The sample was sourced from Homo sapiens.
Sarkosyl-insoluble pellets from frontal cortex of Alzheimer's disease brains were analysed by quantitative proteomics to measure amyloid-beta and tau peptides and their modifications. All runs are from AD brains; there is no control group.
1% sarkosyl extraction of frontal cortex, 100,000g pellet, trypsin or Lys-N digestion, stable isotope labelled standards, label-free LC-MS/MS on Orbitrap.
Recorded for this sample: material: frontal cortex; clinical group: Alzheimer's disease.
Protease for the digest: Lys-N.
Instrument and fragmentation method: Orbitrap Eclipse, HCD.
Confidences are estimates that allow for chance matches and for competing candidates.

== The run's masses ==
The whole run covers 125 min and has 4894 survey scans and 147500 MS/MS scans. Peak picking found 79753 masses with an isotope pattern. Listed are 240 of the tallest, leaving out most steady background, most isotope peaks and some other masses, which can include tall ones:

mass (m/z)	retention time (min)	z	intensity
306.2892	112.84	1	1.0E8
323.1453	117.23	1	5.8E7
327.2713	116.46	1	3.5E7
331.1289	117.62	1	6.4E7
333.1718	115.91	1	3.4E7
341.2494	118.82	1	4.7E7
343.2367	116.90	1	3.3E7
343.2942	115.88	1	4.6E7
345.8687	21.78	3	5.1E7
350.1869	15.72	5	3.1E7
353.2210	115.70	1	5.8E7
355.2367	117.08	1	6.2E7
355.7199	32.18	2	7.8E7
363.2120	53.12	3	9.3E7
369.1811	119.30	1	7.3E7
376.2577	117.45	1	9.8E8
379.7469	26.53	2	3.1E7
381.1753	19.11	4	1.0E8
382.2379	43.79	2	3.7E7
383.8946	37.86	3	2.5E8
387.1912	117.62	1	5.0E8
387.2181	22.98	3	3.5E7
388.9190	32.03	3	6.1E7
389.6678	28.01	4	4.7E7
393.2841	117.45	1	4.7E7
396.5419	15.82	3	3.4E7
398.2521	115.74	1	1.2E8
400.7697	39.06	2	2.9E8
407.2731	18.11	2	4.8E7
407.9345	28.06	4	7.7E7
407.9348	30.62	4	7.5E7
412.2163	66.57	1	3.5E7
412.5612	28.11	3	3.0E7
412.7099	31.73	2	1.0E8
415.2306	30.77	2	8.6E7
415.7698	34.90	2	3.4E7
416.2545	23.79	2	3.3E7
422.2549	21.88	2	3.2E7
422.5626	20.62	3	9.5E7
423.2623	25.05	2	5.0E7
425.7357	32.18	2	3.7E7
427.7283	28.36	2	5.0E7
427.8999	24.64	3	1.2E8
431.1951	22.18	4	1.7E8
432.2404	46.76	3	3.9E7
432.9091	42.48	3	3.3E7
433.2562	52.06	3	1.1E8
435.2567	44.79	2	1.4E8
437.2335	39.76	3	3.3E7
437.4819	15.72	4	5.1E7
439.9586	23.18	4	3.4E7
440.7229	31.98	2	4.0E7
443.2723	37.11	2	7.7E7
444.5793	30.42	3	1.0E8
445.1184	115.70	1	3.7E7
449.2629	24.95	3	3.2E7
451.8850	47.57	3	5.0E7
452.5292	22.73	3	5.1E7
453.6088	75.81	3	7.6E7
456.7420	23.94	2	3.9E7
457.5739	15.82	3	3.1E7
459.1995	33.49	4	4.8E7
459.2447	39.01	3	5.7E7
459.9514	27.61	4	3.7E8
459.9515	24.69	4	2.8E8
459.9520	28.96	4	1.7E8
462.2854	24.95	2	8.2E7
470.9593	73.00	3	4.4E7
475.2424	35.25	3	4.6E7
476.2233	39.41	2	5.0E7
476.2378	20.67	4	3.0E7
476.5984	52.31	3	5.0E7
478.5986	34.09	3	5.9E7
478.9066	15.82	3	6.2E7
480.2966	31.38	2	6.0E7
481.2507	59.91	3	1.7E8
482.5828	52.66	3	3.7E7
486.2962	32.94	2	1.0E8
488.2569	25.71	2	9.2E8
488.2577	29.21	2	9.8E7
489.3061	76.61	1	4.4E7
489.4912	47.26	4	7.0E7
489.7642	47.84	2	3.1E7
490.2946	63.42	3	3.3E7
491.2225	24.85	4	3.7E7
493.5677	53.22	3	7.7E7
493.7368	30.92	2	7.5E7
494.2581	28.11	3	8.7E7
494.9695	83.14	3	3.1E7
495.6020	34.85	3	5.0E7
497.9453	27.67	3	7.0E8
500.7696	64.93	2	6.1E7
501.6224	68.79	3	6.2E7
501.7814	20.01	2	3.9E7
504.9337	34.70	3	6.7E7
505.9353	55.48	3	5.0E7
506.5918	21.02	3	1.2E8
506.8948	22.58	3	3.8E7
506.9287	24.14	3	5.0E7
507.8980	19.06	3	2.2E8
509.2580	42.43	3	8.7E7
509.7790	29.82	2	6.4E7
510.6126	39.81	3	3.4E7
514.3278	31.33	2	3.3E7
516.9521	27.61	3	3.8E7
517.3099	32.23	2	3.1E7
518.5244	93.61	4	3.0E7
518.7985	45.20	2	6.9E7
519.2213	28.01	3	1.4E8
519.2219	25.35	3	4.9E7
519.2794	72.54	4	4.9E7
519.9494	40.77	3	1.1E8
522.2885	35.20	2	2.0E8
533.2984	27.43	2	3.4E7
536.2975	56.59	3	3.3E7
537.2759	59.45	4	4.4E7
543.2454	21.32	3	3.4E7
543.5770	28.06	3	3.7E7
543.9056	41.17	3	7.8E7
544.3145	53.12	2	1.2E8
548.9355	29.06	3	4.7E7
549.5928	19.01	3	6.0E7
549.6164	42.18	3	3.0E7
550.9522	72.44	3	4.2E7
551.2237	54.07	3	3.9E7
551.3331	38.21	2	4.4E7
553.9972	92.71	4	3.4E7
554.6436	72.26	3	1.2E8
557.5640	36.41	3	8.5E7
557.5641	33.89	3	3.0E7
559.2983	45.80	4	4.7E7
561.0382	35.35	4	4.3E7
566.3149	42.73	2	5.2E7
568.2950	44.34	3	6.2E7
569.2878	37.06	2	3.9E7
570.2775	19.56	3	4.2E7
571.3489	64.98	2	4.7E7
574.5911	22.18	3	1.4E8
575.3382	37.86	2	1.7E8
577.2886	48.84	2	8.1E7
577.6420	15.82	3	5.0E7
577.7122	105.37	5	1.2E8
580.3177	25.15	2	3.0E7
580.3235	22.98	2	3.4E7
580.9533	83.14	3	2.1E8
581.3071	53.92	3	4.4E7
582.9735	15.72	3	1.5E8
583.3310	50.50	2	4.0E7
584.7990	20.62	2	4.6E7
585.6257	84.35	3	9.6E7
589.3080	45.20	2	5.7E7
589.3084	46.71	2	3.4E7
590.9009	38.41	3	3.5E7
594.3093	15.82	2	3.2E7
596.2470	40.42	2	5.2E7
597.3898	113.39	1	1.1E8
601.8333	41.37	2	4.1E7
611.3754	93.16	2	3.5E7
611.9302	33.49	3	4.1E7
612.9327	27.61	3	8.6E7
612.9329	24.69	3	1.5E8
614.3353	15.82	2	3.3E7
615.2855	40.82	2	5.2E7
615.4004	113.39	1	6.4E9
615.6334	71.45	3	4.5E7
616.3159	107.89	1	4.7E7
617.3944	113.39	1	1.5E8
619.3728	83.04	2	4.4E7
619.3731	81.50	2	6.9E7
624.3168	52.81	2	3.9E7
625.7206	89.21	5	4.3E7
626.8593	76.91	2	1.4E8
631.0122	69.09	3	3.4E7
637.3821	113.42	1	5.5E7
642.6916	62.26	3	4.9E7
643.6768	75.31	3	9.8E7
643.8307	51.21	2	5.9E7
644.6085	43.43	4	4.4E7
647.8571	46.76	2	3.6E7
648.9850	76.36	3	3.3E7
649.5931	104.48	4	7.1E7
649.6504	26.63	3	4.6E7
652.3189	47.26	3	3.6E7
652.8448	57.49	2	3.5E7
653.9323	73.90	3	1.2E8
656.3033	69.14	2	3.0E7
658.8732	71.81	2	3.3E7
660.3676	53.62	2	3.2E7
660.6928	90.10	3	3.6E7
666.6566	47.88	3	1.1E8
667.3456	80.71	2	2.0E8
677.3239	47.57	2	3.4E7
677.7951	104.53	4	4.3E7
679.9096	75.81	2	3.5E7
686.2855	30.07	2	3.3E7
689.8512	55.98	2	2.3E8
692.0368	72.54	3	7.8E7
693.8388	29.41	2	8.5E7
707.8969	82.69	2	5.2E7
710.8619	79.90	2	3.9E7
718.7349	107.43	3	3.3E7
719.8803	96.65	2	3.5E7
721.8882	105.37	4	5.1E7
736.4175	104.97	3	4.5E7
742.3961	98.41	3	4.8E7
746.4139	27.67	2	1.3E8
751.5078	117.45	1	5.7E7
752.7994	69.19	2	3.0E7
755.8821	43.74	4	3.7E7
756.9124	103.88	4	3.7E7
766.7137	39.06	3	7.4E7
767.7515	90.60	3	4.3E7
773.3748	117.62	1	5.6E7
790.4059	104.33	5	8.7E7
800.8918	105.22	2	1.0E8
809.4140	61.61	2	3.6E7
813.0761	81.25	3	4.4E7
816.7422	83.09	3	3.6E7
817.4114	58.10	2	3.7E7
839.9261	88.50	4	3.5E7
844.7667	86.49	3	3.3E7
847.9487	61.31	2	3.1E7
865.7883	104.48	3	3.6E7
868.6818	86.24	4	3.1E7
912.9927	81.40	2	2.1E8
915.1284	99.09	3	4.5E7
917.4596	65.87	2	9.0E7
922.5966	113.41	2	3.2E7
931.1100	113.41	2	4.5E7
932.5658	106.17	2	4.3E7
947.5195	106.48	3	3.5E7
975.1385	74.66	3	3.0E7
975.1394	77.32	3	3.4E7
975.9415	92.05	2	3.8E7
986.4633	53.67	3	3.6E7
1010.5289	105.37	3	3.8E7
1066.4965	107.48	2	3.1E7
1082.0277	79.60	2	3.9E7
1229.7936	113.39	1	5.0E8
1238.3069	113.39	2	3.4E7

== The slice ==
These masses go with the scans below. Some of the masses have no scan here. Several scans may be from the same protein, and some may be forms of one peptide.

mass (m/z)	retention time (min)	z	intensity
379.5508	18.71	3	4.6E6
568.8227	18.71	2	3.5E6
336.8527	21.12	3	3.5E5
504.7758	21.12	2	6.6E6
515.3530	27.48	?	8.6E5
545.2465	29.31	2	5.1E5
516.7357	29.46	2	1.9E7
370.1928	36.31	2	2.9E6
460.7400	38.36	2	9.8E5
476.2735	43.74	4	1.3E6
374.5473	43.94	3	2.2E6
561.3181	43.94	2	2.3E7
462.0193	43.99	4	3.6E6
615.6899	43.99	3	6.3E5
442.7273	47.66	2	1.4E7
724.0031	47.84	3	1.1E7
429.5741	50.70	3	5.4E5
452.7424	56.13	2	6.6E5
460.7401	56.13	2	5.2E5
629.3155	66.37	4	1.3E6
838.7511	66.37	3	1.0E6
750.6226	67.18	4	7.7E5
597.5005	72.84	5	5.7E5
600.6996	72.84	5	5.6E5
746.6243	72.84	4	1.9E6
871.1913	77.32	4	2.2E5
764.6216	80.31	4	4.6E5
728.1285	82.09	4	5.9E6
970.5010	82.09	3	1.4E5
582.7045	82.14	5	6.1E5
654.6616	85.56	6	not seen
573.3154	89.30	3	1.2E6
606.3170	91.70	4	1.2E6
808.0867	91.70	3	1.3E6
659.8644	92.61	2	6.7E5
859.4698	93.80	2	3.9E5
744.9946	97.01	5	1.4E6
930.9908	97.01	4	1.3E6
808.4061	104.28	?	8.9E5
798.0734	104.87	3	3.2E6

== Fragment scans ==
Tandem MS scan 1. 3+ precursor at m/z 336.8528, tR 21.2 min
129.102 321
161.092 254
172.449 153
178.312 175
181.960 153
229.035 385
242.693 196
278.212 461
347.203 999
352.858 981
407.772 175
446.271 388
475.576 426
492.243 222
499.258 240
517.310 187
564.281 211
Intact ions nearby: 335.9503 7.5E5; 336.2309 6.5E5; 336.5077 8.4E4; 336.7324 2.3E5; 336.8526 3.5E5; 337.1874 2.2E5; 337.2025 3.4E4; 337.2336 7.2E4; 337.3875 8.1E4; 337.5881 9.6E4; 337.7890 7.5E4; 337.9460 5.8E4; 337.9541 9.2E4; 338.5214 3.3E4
Call: KYAEAVTRA
Conf.: highly likely, 90%
Assignments: 347.203: y3, 446.271: y4, 517.310: y5, 492.243: b4

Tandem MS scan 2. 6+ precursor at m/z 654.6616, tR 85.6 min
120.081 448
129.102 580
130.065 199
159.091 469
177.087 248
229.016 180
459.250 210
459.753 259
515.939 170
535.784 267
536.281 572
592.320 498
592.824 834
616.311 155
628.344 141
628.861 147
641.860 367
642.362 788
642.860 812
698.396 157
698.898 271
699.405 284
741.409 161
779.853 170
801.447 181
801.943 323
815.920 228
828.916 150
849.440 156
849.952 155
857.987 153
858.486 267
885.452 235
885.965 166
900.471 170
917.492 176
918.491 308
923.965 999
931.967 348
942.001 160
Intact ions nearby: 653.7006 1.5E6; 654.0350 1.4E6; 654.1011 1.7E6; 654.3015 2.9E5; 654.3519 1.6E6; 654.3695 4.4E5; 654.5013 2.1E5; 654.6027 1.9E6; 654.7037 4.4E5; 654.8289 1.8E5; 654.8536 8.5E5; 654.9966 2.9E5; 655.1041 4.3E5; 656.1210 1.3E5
Call: KDC(cam)VGPEVEKAC(cam)ANPAAGSVILLENLRFHVEEEGKG
Conf.: about even, 60%
Assignments: 828.916: y14++, 885.452: y15++, 942.001: y16++, 628.344: y16+++, 779.853: b14++, 120.081: imm. F

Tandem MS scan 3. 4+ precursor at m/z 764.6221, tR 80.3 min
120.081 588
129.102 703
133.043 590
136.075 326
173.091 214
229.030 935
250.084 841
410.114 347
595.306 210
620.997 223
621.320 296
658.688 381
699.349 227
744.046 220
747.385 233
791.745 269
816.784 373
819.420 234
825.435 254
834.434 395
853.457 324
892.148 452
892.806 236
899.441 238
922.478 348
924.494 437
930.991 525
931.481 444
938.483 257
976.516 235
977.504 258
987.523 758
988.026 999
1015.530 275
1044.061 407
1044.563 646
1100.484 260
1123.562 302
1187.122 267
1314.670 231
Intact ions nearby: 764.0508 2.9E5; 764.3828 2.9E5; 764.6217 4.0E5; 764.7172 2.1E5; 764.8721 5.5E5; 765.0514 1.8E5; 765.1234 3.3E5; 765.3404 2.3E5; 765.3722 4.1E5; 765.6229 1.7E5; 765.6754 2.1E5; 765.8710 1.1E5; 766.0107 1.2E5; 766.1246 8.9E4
Call: KALMDEVVKATSRGC(cam)ITIIGGGDTATC(cam)C(cam)A
Conf.: highly likely, 90%
Assignments: 250.084: y2, 410.114: y3, 930.991: b17++, 620.997: b17+++, 987.523: b18++, 658.688: b18+++, 1044.061: b19++, 1187.122: b23++, 791.745: b23+++, 825.435: b24+++, 922.478: b17-NH3++, 1314.670: b26-H2O++, 133.043: imm. C(cam), 988.026: b18++ M+1, 1044.563: b19++ M+1

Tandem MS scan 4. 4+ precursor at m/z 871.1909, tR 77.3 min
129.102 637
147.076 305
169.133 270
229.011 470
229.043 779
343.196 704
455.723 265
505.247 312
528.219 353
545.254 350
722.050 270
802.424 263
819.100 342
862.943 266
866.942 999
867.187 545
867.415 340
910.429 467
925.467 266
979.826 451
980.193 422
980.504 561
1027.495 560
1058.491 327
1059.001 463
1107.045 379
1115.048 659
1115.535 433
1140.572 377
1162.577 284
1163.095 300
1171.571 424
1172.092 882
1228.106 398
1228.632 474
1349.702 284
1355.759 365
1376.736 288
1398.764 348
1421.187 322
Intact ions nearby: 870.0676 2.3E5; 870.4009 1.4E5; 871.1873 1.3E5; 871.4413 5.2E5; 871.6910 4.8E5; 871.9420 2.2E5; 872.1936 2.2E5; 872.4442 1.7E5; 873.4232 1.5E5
Call: KAC(cam)ANPAAGSVILLENLRFHVEEEGKGKDASGN
Conf.: about even, 60%
Assignments: 1058.491: y19++, 1115.048: y20++, 1171.571: y21++, 819.100: y22+++, 1349.702: y25++, 979.826: y28+++, 545.254: b5, 1027.495: b11, 1140.572: b12, 1162.577: y21-H2O++, 1163.095: y21-NH3++, 528.219: b5-NH3, 910.429: b10-H2O, 505.247: b11-H2O++, 866.942: precursor-NH3++++, 867.187: precursor-NH3++++ M+1, 1059.001: y19++ M+1

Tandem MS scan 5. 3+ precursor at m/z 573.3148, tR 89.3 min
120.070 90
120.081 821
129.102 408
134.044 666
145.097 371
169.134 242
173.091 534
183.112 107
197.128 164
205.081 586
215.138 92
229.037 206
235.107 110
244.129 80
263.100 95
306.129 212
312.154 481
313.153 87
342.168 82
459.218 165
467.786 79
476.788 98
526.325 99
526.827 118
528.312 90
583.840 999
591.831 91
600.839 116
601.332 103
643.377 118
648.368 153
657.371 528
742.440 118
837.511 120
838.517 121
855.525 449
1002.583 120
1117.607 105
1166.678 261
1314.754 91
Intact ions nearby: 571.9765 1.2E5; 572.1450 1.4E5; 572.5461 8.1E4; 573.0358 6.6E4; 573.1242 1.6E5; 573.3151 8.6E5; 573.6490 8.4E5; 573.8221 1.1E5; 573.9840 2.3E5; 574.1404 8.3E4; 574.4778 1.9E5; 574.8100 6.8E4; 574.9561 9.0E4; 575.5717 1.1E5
Call: KN(deam)GVKITLPVDFVTAD
Conf.: almost certain, 98%
Assignments: 134.044: y1, 205.081: y2, 306.129: y3, 244.129: b2, 528.312: b5, 742.440: b7, 855.525: b8, 476.788: b9++, 526.325: b10++, 1166.678: b11, 583.840: b11++, 657.371: b12++, 837.511: b8-H2O, 467.786: b9-H2O++, 648.368: b12-H2O++, 145.097: int. TA-CO, 169.134: int. PV-CO, 173.091: int. TA, 197.128: int. PV, 215.138: int. IT, 235.107: int. DF-CO, 263.100: int. DF, 312.154: int. PVD, 459.218: int. PVDF, 120.081: imm. F, 526.827: b10++ M+1, 838.517: b8-H2O M+1

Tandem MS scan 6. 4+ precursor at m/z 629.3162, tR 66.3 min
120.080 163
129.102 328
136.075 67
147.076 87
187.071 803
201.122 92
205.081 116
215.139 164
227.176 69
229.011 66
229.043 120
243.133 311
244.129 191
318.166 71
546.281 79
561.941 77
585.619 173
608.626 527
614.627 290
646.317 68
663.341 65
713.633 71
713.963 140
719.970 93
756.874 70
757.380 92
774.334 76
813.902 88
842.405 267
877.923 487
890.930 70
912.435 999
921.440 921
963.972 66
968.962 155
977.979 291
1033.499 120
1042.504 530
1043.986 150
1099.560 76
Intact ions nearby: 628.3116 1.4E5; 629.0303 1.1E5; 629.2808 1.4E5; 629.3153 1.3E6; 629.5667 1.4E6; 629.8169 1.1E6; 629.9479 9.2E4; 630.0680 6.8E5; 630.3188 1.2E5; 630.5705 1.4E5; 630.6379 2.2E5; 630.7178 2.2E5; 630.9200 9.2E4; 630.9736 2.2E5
Call: KWNTEDKVSHVSTGGGASLELLEG
Conf.: highly likely, 90%
Assignments: 205.081: y2, 318.166: y3, 757.380: y16++, 774.334: b6, 756.874: b13++, 813.902: b15++, 842.405: b16++, 561.941: b16+++, 877.923: b17++, 585.619: b17+++, 921.440: b18++, 614.627: b18+++, 977.979: b19++, 1042.504: b20++, 187.071: y2-H2O, 912.435: b18-H2O++, 1033.499: b20-H2O++, 201.122: int. SL, 215.139: int. LE-CO, 227.176: int. LL, 243.133: int. LE, 244.129: int. DK

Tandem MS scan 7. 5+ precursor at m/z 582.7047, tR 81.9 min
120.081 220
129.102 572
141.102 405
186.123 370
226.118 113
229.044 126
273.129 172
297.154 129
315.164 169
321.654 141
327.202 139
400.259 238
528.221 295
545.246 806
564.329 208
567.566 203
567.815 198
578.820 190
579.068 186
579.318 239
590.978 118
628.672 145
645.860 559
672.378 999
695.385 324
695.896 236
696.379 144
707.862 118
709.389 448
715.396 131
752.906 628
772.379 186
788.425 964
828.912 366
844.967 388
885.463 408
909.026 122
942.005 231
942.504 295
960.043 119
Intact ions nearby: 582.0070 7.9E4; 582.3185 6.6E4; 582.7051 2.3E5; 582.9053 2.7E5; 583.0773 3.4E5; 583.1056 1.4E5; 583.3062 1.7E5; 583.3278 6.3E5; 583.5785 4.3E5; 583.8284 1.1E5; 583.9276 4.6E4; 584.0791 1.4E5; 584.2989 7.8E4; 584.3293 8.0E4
Call: KAC(cam)ANPAAGSVILLENLRFHVEEEGKG
Conf.: highly likely, 90%
Assignments: 707.862: y12++, 772.379: y13++, 828.912: y14++, 885.463: y15++, 942.005: y16++, 709.389: y19+++, 545.246: b5, 273.129: b5++, 321.654: b6++, 186.123: y2-H2O, 528.221: b5-NH3, 297.154: int. PAAG, 315.164: int. EGK, 120.081: imm. F, 942.504: y16++ M+1

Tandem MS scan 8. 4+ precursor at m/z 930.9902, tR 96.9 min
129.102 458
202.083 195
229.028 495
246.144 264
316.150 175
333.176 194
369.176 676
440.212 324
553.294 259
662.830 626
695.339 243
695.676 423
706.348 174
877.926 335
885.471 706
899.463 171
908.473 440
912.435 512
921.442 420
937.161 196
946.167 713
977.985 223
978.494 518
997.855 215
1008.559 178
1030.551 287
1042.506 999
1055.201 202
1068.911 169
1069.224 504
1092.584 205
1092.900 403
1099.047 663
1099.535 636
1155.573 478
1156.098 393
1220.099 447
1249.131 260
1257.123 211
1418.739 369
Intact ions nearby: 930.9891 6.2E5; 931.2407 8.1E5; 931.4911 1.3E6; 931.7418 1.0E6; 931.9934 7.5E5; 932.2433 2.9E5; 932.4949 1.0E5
Compared with scan 6, this peptide measures about 1206.70 Da heavier. Recurring here: that scan's b17++, b18++, b19++ and b20++.
Call: KWNTEDKVSHVSTGGGASLELLEGKVLPGVDALSNI
Conf.: highly likely, 90%
Assignments: 246.144: y2, 333.176: y3, 885.471: y9, 662.830: b11++, 706.348: b12++, 877.926: b17++, 921.442: b18++, 977.985: b19++, 1042.506: b20++, 695.339: b20+++, 1099.047: b21++, 1155.573: b22++, 1220.099: b23++, 908.473: b26+++, 1418.739: b27++, 946.167: b27+++, 1030.551: b30+++, 1092.584: b32+++, 316.150: y3-NH3, 912.435: b18-H2O++, 202.083: int. SN, 369.176: int. PGVD, 440.212: int. PGVDA, 553.294: int. PGVDAL, 695.676: b20+++ M+1, 978.494: b19++ M+1

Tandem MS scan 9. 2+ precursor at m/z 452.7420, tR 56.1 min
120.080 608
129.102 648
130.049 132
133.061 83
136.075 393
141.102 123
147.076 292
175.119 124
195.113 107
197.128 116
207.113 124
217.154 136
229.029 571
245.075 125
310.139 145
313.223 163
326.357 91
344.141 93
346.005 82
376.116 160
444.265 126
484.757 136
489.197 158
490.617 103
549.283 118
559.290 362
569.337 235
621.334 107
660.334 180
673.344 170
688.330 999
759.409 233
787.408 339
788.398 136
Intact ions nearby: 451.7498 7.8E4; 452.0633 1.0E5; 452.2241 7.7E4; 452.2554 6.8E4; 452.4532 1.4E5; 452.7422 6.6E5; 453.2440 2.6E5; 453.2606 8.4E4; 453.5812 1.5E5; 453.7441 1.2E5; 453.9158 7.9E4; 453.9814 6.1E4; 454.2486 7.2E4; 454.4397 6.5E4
Call: KALMDEVV
Conf.: almost certain, 99%
Assignments: 217.154: y2, 313.223: b3, 444.265: b4, 559.290: b5, 688.330: b6, 787.408: b7, 660.334: a6, 759.409: a7, 376.116: int. MDE, 489.197: int. LMDE

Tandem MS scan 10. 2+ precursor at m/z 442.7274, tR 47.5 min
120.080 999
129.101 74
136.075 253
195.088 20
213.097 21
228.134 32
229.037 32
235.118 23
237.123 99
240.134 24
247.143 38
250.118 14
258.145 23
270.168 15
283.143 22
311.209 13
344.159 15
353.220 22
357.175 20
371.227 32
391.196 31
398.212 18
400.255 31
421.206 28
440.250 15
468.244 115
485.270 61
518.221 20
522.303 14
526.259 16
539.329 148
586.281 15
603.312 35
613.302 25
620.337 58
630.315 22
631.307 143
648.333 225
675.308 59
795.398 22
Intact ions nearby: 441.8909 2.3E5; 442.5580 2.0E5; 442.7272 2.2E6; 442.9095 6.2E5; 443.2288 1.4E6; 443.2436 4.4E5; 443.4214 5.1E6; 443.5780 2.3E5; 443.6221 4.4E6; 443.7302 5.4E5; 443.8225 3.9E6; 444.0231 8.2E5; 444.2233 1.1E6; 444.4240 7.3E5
Call: KELNYFA
Conf.: highly likely, 90%
Assignments: 237.123: y2, 258.145: b2, 371.227: b3, 485.270: b4, 648.333: b5, 795.398: b6, 240.134: b2-H2O, 353.220: b3-H2O, 468.244: b4-NH3, 631.307: b5-NH3, 620.337: a5, 228.134: int. LN, 357.175: int. ELN, 391.196: int. LNY, 120.080: imm. F, 136.075: imm. Y

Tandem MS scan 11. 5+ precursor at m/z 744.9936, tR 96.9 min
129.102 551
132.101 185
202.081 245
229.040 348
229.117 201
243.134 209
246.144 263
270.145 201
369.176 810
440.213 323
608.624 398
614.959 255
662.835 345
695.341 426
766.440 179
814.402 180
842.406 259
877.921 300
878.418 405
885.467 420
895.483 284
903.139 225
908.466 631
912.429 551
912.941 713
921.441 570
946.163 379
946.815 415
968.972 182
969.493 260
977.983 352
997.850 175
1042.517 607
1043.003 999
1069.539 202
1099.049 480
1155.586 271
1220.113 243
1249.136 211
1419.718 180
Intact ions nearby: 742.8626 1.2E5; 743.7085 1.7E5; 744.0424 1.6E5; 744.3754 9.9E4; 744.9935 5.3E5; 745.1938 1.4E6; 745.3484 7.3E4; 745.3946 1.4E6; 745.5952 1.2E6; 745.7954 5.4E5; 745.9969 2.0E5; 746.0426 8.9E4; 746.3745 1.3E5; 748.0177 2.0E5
Same neutral mass as scan 8, at another charge and at about the same time. Recurring here: scan 8's b20+++, b21++, b22++, b23++, b26+++, b27+++, y2 and y9.
Call: KWNTEDKVSHVSTGGGASLELLEGKVLPGVDALSNI
Conf.: highly likely, 90%
Assignments: 132.101: y1, 246.144: y2, 885.467: y9, 662.835: b11++, 842.406: b16++, 877.921: b17++, 921.441: b18++, 977.983: b19++, 695.341: b20+++, 1099.049: b21++, 1155.586: b22++, 1220.113: b23++, 908.466: b26+++, 946.163: b27+++, 229.117: y2-NH3, 912.429: b18-H2O++, 968.972: b19-H2O++, 202.081: int. SN, 243.134: int. LE, 369.176: int. PGVD, 440.213: int. PGVDA, 878.418: b17++ M+1

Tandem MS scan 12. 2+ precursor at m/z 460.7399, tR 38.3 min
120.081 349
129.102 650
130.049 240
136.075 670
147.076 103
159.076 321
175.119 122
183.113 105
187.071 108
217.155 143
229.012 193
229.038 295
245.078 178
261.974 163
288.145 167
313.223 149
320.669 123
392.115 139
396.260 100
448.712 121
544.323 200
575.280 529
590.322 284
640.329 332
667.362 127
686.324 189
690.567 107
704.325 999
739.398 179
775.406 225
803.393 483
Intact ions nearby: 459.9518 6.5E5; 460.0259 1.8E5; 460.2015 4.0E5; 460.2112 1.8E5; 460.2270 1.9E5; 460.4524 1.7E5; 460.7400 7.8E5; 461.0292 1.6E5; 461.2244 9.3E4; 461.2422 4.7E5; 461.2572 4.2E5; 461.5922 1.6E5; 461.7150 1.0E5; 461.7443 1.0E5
Relative to scan 9, this peptide measures about 16.00 Da heavier. Recurring here: scan 9's b3 and y2. Shifted by that mass: scan 9's b5 to 575.280, b6 to 704.325, b7 to 803.393.
Call: KALM(ox)DEVV
Conf.: almost certain, 99%
Assignments: 217.155: y2, 313.223: b3, 575.280: b5, 288.145: b5++, 704.325: b6, 803.393: b7, 183.113: b2-NH3, 396.260: b4-CH4SO, 640.329: b6-CH4SO, 739.398: b7-CH4SO

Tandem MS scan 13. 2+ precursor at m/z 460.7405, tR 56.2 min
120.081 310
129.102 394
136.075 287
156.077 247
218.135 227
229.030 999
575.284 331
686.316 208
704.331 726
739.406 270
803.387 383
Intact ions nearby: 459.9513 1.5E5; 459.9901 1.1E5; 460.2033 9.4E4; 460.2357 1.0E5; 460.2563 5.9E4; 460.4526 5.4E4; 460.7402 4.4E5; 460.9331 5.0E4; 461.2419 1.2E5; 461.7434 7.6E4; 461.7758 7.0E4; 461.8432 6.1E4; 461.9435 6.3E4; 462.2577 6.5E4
The same precursor as scan 12, but 18 min later. Shared peaks include that scan's b5, b6 and b7.
Call: KALM(ox)DEVV
Conf.: highly likely, 90%
Assignments: 575.284: b5, 704.331: b6, 803.387: b7, 686.316: b6-H2O

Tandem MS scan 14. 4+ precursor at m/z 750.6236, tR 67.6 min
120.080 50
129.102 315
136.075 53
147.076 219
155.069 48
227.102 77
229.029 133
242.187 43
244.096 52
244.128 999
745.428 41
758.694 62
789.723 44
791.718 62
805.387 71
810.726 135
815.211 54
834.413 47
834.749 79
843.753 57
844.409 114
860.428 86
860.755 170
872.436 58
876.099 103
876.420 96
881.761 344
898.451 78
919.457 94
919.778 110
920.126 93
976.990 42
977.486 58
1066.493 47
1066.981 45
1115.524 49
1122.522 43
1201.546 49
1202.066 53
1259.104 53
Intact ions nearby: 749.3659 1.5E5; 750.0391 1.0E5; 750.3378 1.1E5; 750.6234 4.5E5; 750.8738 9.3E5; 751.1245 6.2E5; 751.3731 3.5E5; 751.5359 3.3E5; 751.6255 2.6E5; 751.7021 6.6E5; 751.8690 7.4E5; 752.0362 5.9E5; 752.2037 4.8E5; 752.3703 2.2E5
Call: KLGDVYVNDAFGTAHRAHSSM(ox)VGVNLPQ
Conf.: highly likely, 90%
Assignments: 147.076: y1, 244.128: y2, 242.187: b2, 976.990: b18++, 758.694: b21+++, 791.718: b22+++, 810.726: b23+++, 843.753: b24+++, 881.761: b25+++, 919.457: b26+++, 227.102: y2-NH3, 120.080: imm. F, 136.075: imm. Y, 977.486: b18++ M+1

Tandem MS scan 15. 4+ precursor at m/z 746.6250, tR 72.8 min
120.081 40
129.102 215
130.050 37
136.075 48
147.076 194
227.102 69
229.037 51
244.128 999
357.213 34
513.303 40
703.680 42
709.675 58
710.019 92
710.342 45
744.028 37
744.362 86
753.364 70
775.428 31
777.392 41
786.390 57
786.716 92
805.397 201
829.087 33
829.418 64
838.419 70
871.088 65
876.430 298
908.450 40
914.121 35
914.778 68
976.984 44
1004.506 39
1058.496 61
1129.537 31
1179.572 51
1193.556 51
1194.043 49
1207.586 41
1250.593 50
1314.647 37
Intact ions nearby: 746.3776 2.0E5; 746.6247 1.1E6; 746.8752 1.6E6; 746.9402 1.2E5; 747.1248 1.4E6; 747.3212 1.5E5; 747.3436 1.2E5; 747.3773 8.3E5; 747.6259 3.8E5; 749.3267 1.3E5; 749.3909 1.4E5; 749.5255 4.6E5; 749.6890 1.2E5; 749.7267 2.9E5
Relative to scan 14, the neutral mass is about 15.99 Da lighter. Shared peaks include scan 14's b18++, y1 and y2. Moved by the same mass, divided by the ion's charge: scan 14's b21+++ to 753.364, b22+++ to 786.390, b23+++ to 805.397, b24+++ to 838.419, b25+++ to 876.430.
Call: KLGDVYVNDAFGTAHRAHSSMVGVNLPQ
Conf.: almost certain, 99%
Assignments: 147.076: y1, 244.128: y2, 357.213: y3, 914.778: y26+++, 513.303: b5, 775.428: b7, 1004.506: b9, 908.450: b17++, 976.984: b18++, 709.675: b20+++, 1129.537: b21++, 753.364: b21+++, 786.390: b22+++, 1207.586: b23++, 805.397: b23+++, 838.419: b24+++, 876.430: b25+++, 914.121: b26+++, 130.050: y1-NH3, 227.102: y2-NH3, 1058.496: b10-NH3, 120.081: imm. F, 136.075: imm. Y

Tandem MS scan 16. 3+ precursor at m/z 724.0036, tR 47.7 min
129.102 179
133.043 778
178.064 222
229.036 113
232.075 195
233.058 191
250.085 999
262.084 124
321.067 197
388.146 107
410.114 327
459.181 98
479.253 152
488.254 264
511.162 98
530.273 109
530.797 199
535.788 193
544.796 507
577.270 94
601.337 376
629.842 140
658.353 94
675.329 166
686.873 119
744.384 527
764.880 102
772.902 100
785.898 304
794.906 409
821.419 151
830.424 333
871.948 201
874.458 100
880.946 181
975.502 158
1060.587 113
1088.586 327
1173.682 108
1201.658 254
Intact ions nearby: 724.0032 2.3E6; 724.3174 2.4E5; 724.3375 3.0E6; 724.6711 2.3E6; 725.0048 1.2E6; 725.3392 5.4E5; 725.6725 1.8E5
Relative to scan 3, this peptide measures about 885.47 Da lighter. Shared peaks include scan 3's y2 and y3. Shifted by that mass, divided by the ion's charge: that scan's b17++ to 488.254 (b9++ here), b18++ to 544.796 (b10++ here), b23++ to 744.384 (b15++ here).
Call: KATSRGC(cam)ITIIGGGDTATC(cam)C(cam)A
Conf.: almost certain, 99%
Assignments: 250.085: y2, 410.114: y3, 511.162: y4, 601.337: b6, 874.458: b8, 975.502: b9, 488.254: b9++, 1088.586: b10, 544.796: b10++, 1201.658: b11, 629.842: b12++, 658.353: b13++, 686.873: b14++, 744.384: b15++, 794.906: b16++, 830.424: b17++, 880.946: b18++, 232.075: y2-H2O, 479.253: b9-H2O++, 535.788: b10-H2O++, 785.898: b16-H2O++, 821.419: b17-H2O++, 871.948: b18-H2O++, 1060.587: a10, 262.084: int. TC(cam), 321.067: int. C(cam)C(cam), 133.043: imm. C(cam)

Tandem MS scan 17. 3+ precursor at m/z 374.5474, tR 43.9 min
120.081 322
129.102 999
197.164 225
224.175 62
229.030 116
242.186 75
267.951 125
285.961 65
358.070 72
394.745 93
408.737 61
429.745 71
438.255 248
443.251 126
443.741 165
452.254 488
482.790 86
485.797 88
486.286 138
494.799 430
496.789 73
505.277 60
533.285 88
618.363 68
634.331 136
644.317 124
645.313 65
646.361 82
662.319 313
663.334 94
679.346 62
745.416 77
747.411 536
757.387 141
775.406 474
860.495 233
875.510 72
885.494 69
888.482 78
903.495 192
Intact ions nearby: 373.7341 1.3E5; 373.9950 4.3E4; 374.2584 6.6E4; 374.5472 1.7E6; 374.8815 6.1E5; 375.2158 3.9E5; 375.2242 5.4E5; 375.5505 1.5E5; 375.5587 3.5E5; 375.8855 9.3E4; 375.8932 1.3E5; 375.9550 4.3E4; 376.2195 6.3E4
Call: KIEAFRASLS
Conf.: highly likely, 90%
Assignments: 242.186: b2, 408.737: b7++, 903.495: b8, 452.254: b8++, 663.334: y6-NH3, 224.175: b2-H2O, 885.494: b8-H2O, 443.251: b8-H2O++, 443.741: b8-NH3++, 875.510: a8, 120.081: imm. F

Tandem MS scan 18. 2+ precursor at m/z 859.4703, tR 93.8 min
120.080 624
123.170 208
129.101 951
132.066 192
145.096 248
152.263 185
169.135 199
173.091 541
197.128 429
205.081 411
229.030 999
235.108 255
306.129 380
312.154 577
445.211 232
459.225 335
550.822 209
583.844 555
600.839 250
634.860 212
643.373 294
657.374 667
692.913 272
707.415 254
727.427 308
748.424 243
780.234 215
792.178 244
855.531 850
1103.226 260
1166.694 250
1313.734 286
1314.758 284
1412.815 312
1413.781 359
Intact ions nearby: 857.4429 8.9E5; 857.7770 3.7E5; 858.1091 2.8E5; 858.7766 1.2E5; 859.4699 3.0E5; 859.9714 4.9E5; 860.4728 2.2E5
The same neutral mass as scan 5, in a different charge state, but 4 min later. Shared peaks include scan 5's b8, b11, b11++, b12++, y2 and y3.
Call: KN(deam)GVKITLPVDFVTAD
Conf.: more likely than not, 80%
Assignments: 205.081: y2, 306.129: y3, 855.531: b8, 1166.694: b11, 583.844: b11++, 1313.734: b12, 657.374: b12++, 1412.815: b13, 748.424: b14-H2O++, 312.154: int. PVD, 459.225: int. PVDF, 120.080: imm. F

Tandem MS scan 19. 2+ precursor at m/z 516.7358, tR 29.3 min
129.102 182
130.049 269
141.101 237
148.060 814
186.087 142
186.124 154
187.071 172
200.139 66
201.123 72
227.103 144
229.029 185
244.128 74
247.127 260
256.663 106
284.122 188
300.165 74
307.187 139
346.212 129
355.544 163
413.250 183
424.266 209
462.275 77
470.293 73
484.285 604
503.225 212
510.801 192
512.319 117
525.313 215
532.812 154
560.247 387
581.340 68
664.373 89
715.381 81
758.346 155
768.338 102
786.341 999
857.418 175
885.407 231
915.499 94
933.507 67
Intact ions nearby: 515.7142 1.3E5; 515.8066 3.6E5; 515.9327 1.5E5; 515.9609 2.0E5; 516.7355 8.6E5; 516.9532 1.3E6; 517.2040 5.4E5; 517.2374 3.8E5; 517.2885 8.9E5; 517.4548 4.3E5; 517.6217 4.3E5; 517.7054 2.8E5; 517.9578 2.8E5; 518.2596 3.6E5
Call: KDC(cam)VGPEVE
Conf.: almost certain, 99%
Assignments: 148.060: y1, 247.127: y2, 244.128: b2, 503.225: b4, 560.247: b5, 786.341: b7, 885.407: b8, 130.049: y1-H2O, 227.103: b2-NH3, 758.346: a7, 857.418: a8, 284.122: int. GPE

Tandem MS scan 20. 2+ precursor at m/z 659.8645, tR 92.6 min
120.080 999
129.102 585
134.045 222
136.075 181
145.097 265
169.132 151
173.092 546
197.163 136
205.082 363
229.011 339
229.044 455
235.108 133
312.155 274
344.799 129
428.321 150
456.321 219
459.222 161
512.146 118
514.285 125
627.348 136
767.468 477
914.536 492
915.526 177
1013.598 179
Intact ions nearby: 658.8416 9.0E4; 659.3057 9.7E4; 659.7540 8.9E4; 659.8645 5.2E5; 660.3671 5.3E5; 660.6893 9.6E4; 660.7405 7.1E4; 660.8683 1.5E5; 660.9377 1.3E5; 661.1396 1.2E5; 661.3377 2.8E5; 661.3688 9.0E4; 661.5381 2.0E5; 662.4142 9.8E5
Compared with scan 5, the neutral mass is about 399.21 Da lighter. Shared peaks include scan 5's y1 and y2. Moved by the same mass: that scan's b8 to 456.321 (b4 here), b11 to 767.468 (b7 here).
Call: KITLPVDFVTAD
Conf.: almost certain, 99%
Assignments: 134.045: y1, 205.082: y2, 456.321: b4, 767.468: b7, 914.536: b8, 1013.598: b9, 428.321: a4, 145.097: int. TA-CO, 173.092: int. TA, 312.155: int. PVD, 459.222: int. PVDF, 120.080: imm. F

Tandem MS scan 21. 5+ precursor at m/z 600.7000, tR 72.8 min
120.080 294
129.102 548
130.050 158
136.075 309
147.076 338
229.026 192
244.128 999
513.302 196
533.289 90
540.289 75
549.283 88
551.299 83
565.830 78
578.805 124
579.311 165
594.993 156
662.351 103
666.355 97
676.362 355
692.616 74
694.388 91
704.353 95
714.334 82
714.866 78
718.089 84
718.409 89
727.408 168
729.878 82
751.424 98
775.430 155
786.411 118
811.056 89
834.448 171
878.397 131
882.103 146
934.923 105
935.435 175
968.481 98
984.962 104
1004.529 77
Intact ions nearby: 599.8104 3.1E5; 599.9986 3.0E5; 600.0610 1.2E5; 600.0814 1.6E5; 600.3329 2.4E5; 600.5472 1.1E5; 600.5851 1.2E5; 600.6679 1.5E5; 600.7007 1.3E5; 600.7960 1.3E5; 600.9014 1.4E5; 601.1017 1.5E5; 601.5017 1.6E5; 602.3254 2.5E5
Against scan 15, the neutral mass is about 15.99 Da heavier. The peaks in common include that scan's b5, b7, y1 and y2.
Call: KLGDVYVNDAFGTAHRAHSSM(ox)VGVNLPQ
Conf.: about even, 60%
Assignments: 147.076: y1, 244.128: y2, 513.302: b5, 676.362: b6, 775.430: b7, 130.050: y1-NH3, 968.481: b18-NH3++, 120.080: imm. F, 136.075: imm. Y

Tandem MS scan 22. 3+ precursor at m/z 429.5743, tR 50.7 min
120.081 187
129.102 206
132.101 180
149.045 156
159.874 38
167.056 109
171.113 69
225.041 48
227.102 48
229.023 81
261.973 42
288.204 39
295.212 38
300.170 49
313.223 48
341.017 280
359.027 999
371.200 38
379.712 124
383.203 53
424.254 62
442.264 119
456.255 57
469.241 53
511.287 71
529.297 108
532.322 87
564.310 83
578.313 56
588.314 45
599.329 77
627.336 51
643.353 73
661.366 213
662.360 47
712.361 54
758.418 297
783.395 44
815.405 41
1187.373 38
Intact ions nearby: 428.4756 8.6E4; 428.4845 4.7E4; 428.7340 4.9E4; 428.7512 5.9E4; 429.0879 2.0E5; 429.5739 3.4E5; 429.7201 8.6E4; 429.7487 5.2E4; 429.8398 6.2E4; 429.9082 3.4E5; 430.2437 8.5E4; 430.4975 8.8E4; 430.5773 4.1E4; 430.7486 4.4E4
Call: KALESPERPFL
Conf.: almost certain, 99%
Assignments: 132.101: y1, 532.322: y4, 661.366: y5, 758.418: y6, 379.712: y6++, 313.223: b3, 442.264: b4, 529.297: b5, 456.255: b8++, 578.313: b10++, 643.353: y5-H2O, 371.200: y6-NH3++, 295.212: b3-H2O, 424.254: b4-H2O, 511.287: b5-H2O, 383.203: int. PER, 120.081: imm. F

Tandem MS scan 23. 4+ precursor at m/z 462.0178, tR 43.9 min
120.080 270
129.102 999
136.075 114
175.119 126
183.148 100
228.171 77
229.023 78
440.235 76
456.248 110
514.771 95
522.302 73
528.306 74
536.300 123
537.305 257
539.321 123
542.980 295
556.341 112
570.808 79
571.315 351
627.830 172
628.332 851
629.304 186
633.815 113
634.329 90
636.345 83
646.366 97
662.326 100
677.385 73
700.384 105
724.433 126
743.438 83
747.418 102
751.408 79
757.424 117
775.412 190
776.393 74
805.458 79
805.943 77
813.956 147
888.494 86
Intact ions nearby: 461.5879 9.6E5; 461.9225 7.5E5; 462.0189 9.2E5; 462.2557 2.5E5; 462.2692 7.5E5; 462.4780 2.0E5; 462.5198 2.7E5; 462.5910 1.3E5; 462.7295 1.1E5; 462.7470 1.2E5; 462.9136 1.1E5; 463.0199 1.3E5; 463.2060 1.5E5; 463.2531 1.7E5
Call: KVKAEPAKIEAFRASLS
Conf.: highly likely, 90%
Assignments: 751.408: y7, 228.171: b2, 556.341: b5, 724.433: b7, 813.956: b15++, 542.980: b15+++, 539.321: b5-NH3, 805.458: b15-NH3++, 120.080: imm. F

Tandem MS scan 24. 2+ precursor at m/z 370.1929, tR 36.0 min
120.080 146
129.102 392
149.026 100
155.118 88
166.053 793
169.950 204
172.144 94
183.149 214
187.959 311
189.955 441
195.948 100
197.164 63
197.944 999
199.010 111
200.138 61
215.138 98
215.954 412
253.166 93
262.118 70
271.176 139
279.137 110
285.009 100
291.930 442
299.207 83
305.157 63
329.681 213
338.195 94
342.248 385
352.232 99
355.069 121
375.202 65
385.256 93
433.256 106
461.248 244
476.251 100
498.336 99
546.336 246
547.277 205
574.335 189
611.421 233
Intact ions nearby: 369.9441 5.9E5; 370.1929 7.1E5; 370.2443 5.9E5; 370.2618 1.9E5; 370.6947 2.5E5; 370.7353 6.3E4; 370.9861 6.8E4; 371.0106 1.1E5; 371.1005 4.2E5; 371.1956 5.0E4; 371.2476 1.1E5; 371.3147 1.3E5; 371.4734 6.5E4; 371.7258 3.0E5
Call: KAGGFLM(ox)
Conf.: highly likely, 95%
Assignments: 166.053: y1, 279.137: y2, 200.138: b2, 461.248: b5, 574.335: b6, 215.138: y2-CH4SO, 476.251: y5-CH4SO, 172.144: a2, 433.256: a5, 546.336: a6, 338.195: precursor-CH4SO++, 120.080: imm. F

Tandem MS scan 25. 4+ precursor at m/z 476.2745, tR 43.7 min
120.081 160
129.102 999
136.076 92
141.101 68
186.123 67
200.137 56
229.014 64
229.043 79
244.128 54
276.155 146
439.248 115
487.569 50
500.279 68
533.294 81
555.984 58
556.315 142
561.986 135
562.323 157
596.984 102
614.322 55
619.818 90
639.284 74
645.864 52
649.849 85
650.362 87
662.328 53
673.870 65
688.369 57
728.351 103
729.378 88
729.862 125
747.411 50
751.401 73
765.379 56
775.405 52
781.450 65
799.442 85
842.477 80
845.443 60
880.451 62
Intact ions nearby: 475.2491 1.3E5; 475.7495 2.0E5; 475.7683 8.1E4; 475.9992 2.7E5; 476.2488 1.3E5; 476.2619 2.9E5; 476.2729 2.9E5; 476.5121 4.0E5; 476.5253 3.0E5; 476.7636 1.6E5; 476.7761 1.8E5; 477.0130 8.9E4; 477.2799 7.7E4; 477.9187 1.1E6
Call: not identified

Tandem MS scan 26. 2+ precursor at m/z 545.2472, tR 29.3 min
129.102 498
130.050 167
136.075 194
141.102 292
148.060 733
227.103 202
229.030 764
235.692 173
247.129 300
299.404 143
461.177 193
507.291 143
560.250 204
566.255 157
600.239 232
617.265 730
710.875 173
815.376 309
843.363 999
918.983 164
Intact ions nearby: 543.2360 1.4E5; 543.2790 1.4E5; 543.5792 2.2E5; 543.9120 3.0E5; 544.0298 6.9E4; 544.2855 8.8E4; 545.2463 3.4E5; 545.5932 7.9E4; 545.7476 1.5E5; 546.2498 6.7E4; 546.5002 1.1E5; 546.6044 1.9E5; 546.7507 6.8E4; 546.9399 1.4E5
Against scan 19, the neutral mass is about 57.02 Da heavier. Recurring here: that scan's y1 and y2. Shifted by that mass: scan 19's b4 to 560.250, b5 to 617.265, b7 to 843.363.
Call: KD(cam)C(cam)VGPEVE
Conf.: about even, 60%
Alternative assignments: (cam)-KDC(cam)VGPEVE (less likely, 10%)
The peaks do not settle the modification site.
Assignments (first sequence): 148.060: y1, 247.129: y2, 461.177: b3, 560.250: b4, 617.265: b5, 843.363: b7, 130.050: y1-H2O, 600.239: b5-NH3, 227.103: int. PE

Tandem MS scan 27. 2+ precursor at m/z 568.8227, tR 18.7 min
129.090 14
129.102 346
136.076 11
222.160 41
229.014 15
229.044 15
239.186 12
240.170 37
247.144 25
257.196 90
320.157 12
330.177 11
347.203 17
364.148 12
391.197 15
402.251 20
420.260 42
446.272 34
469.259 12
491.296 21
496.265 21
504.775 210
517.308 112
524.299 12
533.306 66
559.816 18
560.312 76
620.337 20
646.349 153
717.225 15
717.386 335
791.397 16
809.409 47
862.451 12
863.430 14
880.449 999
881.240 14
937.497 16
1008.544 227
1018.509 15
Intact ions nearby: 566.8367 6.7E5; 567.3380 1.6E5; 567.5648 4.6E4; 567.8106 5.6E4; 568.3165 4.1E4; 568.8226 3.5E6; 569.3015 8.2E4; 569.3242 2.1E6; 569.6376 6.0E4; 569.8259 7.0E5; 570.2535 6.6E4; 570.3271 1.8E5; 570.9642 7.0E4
Compared with scan 1, this peptide measures about 128.09 Da heavier. Recurring here: scan 1's y3, y4 and y5. Shifted by that mass: scan 1's b4 to 620.337 (b5 here).
Call: KKYAEAVTRA
Conf.: almost certain, 99%
Assignments: 347.203: y3, 446.272: y4, 517.308: y5, 646.349: y6, 717.386: y7, 880.449: y8, 1008.544: y9, 504.775: y9++, 257.196: b2, 420.260: b3, 491.296: b4, 620.337: b5, 524.299: b9++, 330.177: y3-NH3, 863.430: y8-NH3, 496.265: y9-NH3++, 239.186: b2-H2O, 240.170: b2-NH3, 402.251: b3-H2O, 559.816: precursor-H2O++, 560.312: precursor-NH3++, 364.148: int. YAE, 136.076: imm. Y

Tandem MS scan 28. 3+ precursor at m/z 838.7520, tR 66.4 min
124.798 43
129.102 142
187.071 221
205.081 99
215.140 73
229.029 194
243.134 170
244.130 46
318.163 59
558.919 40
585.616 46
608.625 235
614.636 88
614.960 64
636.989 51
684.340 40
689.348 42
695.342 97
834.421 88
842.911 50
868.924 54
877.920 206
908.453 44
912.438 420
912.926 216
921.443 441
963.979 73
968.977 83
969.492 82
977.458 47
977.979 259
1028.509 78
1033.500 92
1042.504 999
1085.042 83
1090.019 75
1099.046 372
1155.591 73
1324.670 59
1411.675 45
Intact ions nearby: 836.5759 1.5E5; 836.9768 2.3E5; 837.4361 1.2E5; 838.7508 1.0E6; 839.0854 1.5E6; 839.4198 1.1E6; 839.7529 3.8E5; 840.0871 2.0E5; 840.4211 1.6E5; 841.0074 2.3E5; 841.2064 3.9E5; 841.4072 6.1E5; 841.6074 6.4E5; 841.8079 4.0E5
Same neutral mass as scan 6, in a different charge state and at about the same time. Recurring here: that scan's b17++, b18++, b19++, b20++, y2 and y3.
Call: KWNTEDKVSHVSTGGGASLELLEG
Conf.: highly likely, 90%
Assignments: 205.081: y2, 318.163: y3, 1324.670: b11, 1411.675: b12, 877.920: b17++, 921.443: b18++, 977.979: b19++, 1042.504: b20++, 1099.046: b21++, 1155.591: b22++, 187.071: y2-H2O, 868.924: b17-H2O++, 912.438: b18-H2O++, 912.926: b18-NH3++, 968.977: b19-H2O++, 1033.500: b20-H2O++, 215.140: int. LE-CO, 243.134: int. LE, 244.130: int. DK

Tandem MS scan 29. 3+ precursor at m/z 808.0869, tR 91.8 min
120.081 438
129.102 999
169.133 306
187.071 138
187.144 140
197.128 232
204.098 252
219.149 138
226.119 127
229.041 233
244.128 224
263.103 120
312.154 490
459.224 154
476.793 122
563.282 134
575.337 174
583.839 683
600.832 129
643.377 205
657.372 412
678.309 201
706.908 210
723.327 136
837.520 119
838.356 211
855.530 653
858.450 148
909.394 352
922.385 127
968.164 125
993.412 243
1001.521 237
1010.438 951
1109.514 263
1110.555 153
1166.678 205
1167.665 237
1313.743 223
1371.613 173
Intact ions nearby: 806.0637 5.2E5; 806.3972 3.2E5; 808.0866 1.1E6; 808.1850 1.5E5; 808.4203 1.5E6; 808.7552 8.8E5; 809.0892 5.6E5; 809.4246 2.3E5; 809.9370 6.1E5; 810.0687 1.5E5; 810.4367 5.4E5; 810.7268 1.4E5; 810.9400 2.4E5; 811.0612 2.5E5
Relative to scan 5, this peptide measures about 704.32 Da heavier. Recurring here: scan 5's b2, b8, b9++, b11, b11++ and b12++. Moved by the same mass: scan 5's y1 to 838.356 (y7 here), y2 to 909.394 (y8 here), y3 to 1010.438 (y9 here).
Call: KN(deam)GVKITLPVDFVTADKFDENA
Conf.: highly likely, 90%
Assignments: 204.098: y2, 723.327: y6, 838.356: y7, 909.394: y8, 1010.438: y9, 1109.514: y10, 1371.613: y12, 244.128: b2, 855.530: b8, 476.793: b9++, 1166.678: b11, 583.839: b11++, 1313.743: b12, 657.372: b12++, 706.908: b13++, 187.071: y2-NH3, 993.412: y9-NH3, 226.119: b2-H2O, 837.520: b8-H2O, 169.133: int. PV-CO, 197.128: int. PV, 263.103: int. DF, 312.154: int. PVD, 459.224: int. PVDF, 120.081: imm. F

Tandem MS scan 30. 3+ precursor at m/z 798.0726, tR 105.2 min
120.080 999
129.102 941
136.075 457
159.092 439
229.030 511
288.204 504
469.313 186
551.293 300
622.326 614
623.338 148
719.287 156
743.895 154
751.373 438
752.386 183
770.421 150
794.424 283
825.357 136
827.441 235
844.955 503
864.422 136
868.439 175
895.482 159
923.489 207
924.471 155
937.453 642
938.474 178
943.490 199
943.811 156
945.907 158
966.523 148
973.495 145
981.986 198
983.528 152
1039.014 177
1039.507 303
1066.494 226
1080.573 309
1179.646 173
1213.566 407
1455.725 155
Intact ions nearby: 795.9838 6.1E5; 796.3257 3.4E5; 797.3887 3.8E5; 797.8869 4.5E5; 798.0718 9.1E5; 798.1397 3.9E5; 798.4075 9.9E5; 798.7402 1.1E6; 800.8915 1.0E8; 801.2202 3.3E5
Call: KQIVWN(deam)GPVGVFEWEAFARGT
Conf.: highly likely, 95%
Assignments: 551.293: y5, 622.326: y6, 751.373: y7, 937.453: y8, 1066.494: y9, 1213.566: y10, 469.313: b4, 770.421: b6, 827.441: b7, 1080.573: b10, 1179.646: b11, 120.080: b2-H2O++, 159.092: imm. W

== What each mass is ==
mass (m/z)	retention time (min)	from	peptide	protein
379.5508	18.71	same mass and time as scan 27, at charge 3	KKYAEAVTRA	PGK1
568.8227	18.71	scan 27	KKYAEAVTRA	PGK1
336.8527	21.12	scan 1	KYAEAVTRA	PGK1
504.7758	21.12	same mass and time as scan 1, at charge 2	KYAEAVTRA	PGK1
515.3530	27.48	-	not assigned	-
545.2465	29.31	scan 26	KD(cam)C(cam)VGPEVE (uncertain)	PGK1, if the peptide is right
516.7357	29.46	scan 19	KDC(cam)VGPEVE	PGK1
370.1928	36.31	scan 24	KAGGFLM(ox)	PGK1
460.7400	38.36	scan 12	KALM(ox)DEVV	PGK1
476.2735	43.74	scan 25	not assigned	-
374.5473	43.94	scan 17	KIEAFRASLS	PGK1 (or a close relative)
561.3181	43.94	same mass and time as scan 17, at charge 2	KIEAFRASLS	PGK1 (or a close relative)
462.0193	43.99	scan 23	KVKAEPAKIEAFRASLS	PGK1
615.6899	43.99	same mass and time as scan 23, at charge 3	KVKAEPAKIEAFRASLS	PGK1
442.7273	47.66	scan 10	KELNYFA	PGK1
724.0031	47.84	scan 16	KATSRGC(cam)ITIIGGGDTATC(cam)C(cam)A	PGK1
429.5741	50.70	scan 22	KALESPERPFL	PGK1
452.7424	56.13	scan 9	KALMDEVV	PGK1
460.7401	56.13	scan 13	KALM(ox)DEVV	PGK1
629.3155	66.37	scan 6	KWNTEDKVSHVSTGGGASLELLEG	PGK1 (or a close relative)
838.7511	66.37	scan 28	KWNTEDKVSHVSTGGGASLELLEG	PGK1 (or a close relative)
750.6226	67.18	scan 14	KLGDVYVNDAFGTAHRAHSSM(ox)VGVNLPQ	PGK1
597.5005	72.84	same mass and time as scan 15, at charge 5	KLGDVYVNDAFGTAHRAHSSMVGVNLPQ	PGK1
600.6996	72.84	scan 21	KLGDVYVNDAFGTAHRAHSSM(ox)VGVNLPQ (uncertain)	PGK1, if the peptide is right
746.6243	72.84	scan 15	KLGDVYVNDAFGTAHRAHSSMVGVNLPQ	PGK1
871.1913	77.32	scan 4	KAC(cam)ANPAAGSVILLENLRFHVEEEGKGKDASGN (uncertain)	PGK1, if the peptide is right
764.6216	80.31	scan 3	KALMDEVVKATSRGC(cam)ITIIGGGDTATC(cam)C(cam)A	PGK1
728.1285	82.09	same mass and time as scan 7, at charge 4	KAC(cam)ANPAAGSVILLENLRFHVEEEGKG	PGK1
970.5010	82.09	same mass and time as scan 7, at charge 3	KAC(cam)ANPAAGSVILLENLRFHVEEEGKG	PGK1
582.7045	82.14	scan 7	KAC(cam)ANPAAGSVILLENLRFHVEEEGKG	PGK1
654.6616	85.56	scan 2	KDC(cam)VGPEVEKAC(cam)ANPAAGSVILLENLRFHVEEEGKG (uncertain)	PGK1, if the peptide is right
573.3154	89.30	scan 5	KN(deam)GVKITLPVDFVTAD	PGK1
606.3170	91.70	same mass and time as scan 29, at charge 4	KN(deam)GVKITLPVDFVTADKFDENA	PGK1
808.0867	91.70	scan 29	KN(deam)GVKITLPVDFVTADKFDENA	PGK1
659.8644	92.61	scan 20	KITLPVDFVTAD	PGK1
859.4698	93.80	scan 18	KN(deam)GVKITLPVDFVTAD (uncertain)	PGK1, if the peptide is right
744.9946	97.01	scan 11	KWNTEDKVSHVSTGGGASLELLEGKVLPGVDALSNI	PGK1
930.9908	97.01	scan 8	KWNTEDKVSHVSTGGGASLELLEGKVLPGVDALSNI	PGK1
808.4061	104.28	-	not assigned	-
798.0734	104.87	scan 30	KQIVWN(deam)GPVGVFEWEAFARGT	PGK1

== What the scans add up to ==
- Scans 1, 3, 5, 6, 7, 8, 9, 10, 11, 12, 13, 14, 15, 16, 17, 19, 20, 22, 23, 24, 27, 28, 29 and 30: 19 peptides of Phosphoglycerate kinase 1 (PGK1, P00558). These scans cover residues 97-132, 139-190, 192-209, 275-296 and 322-417 of its 417 residues. 2 of the peptides could also come from a close relative. Scans 2, 4, 18, 21 and 26 may belong here too.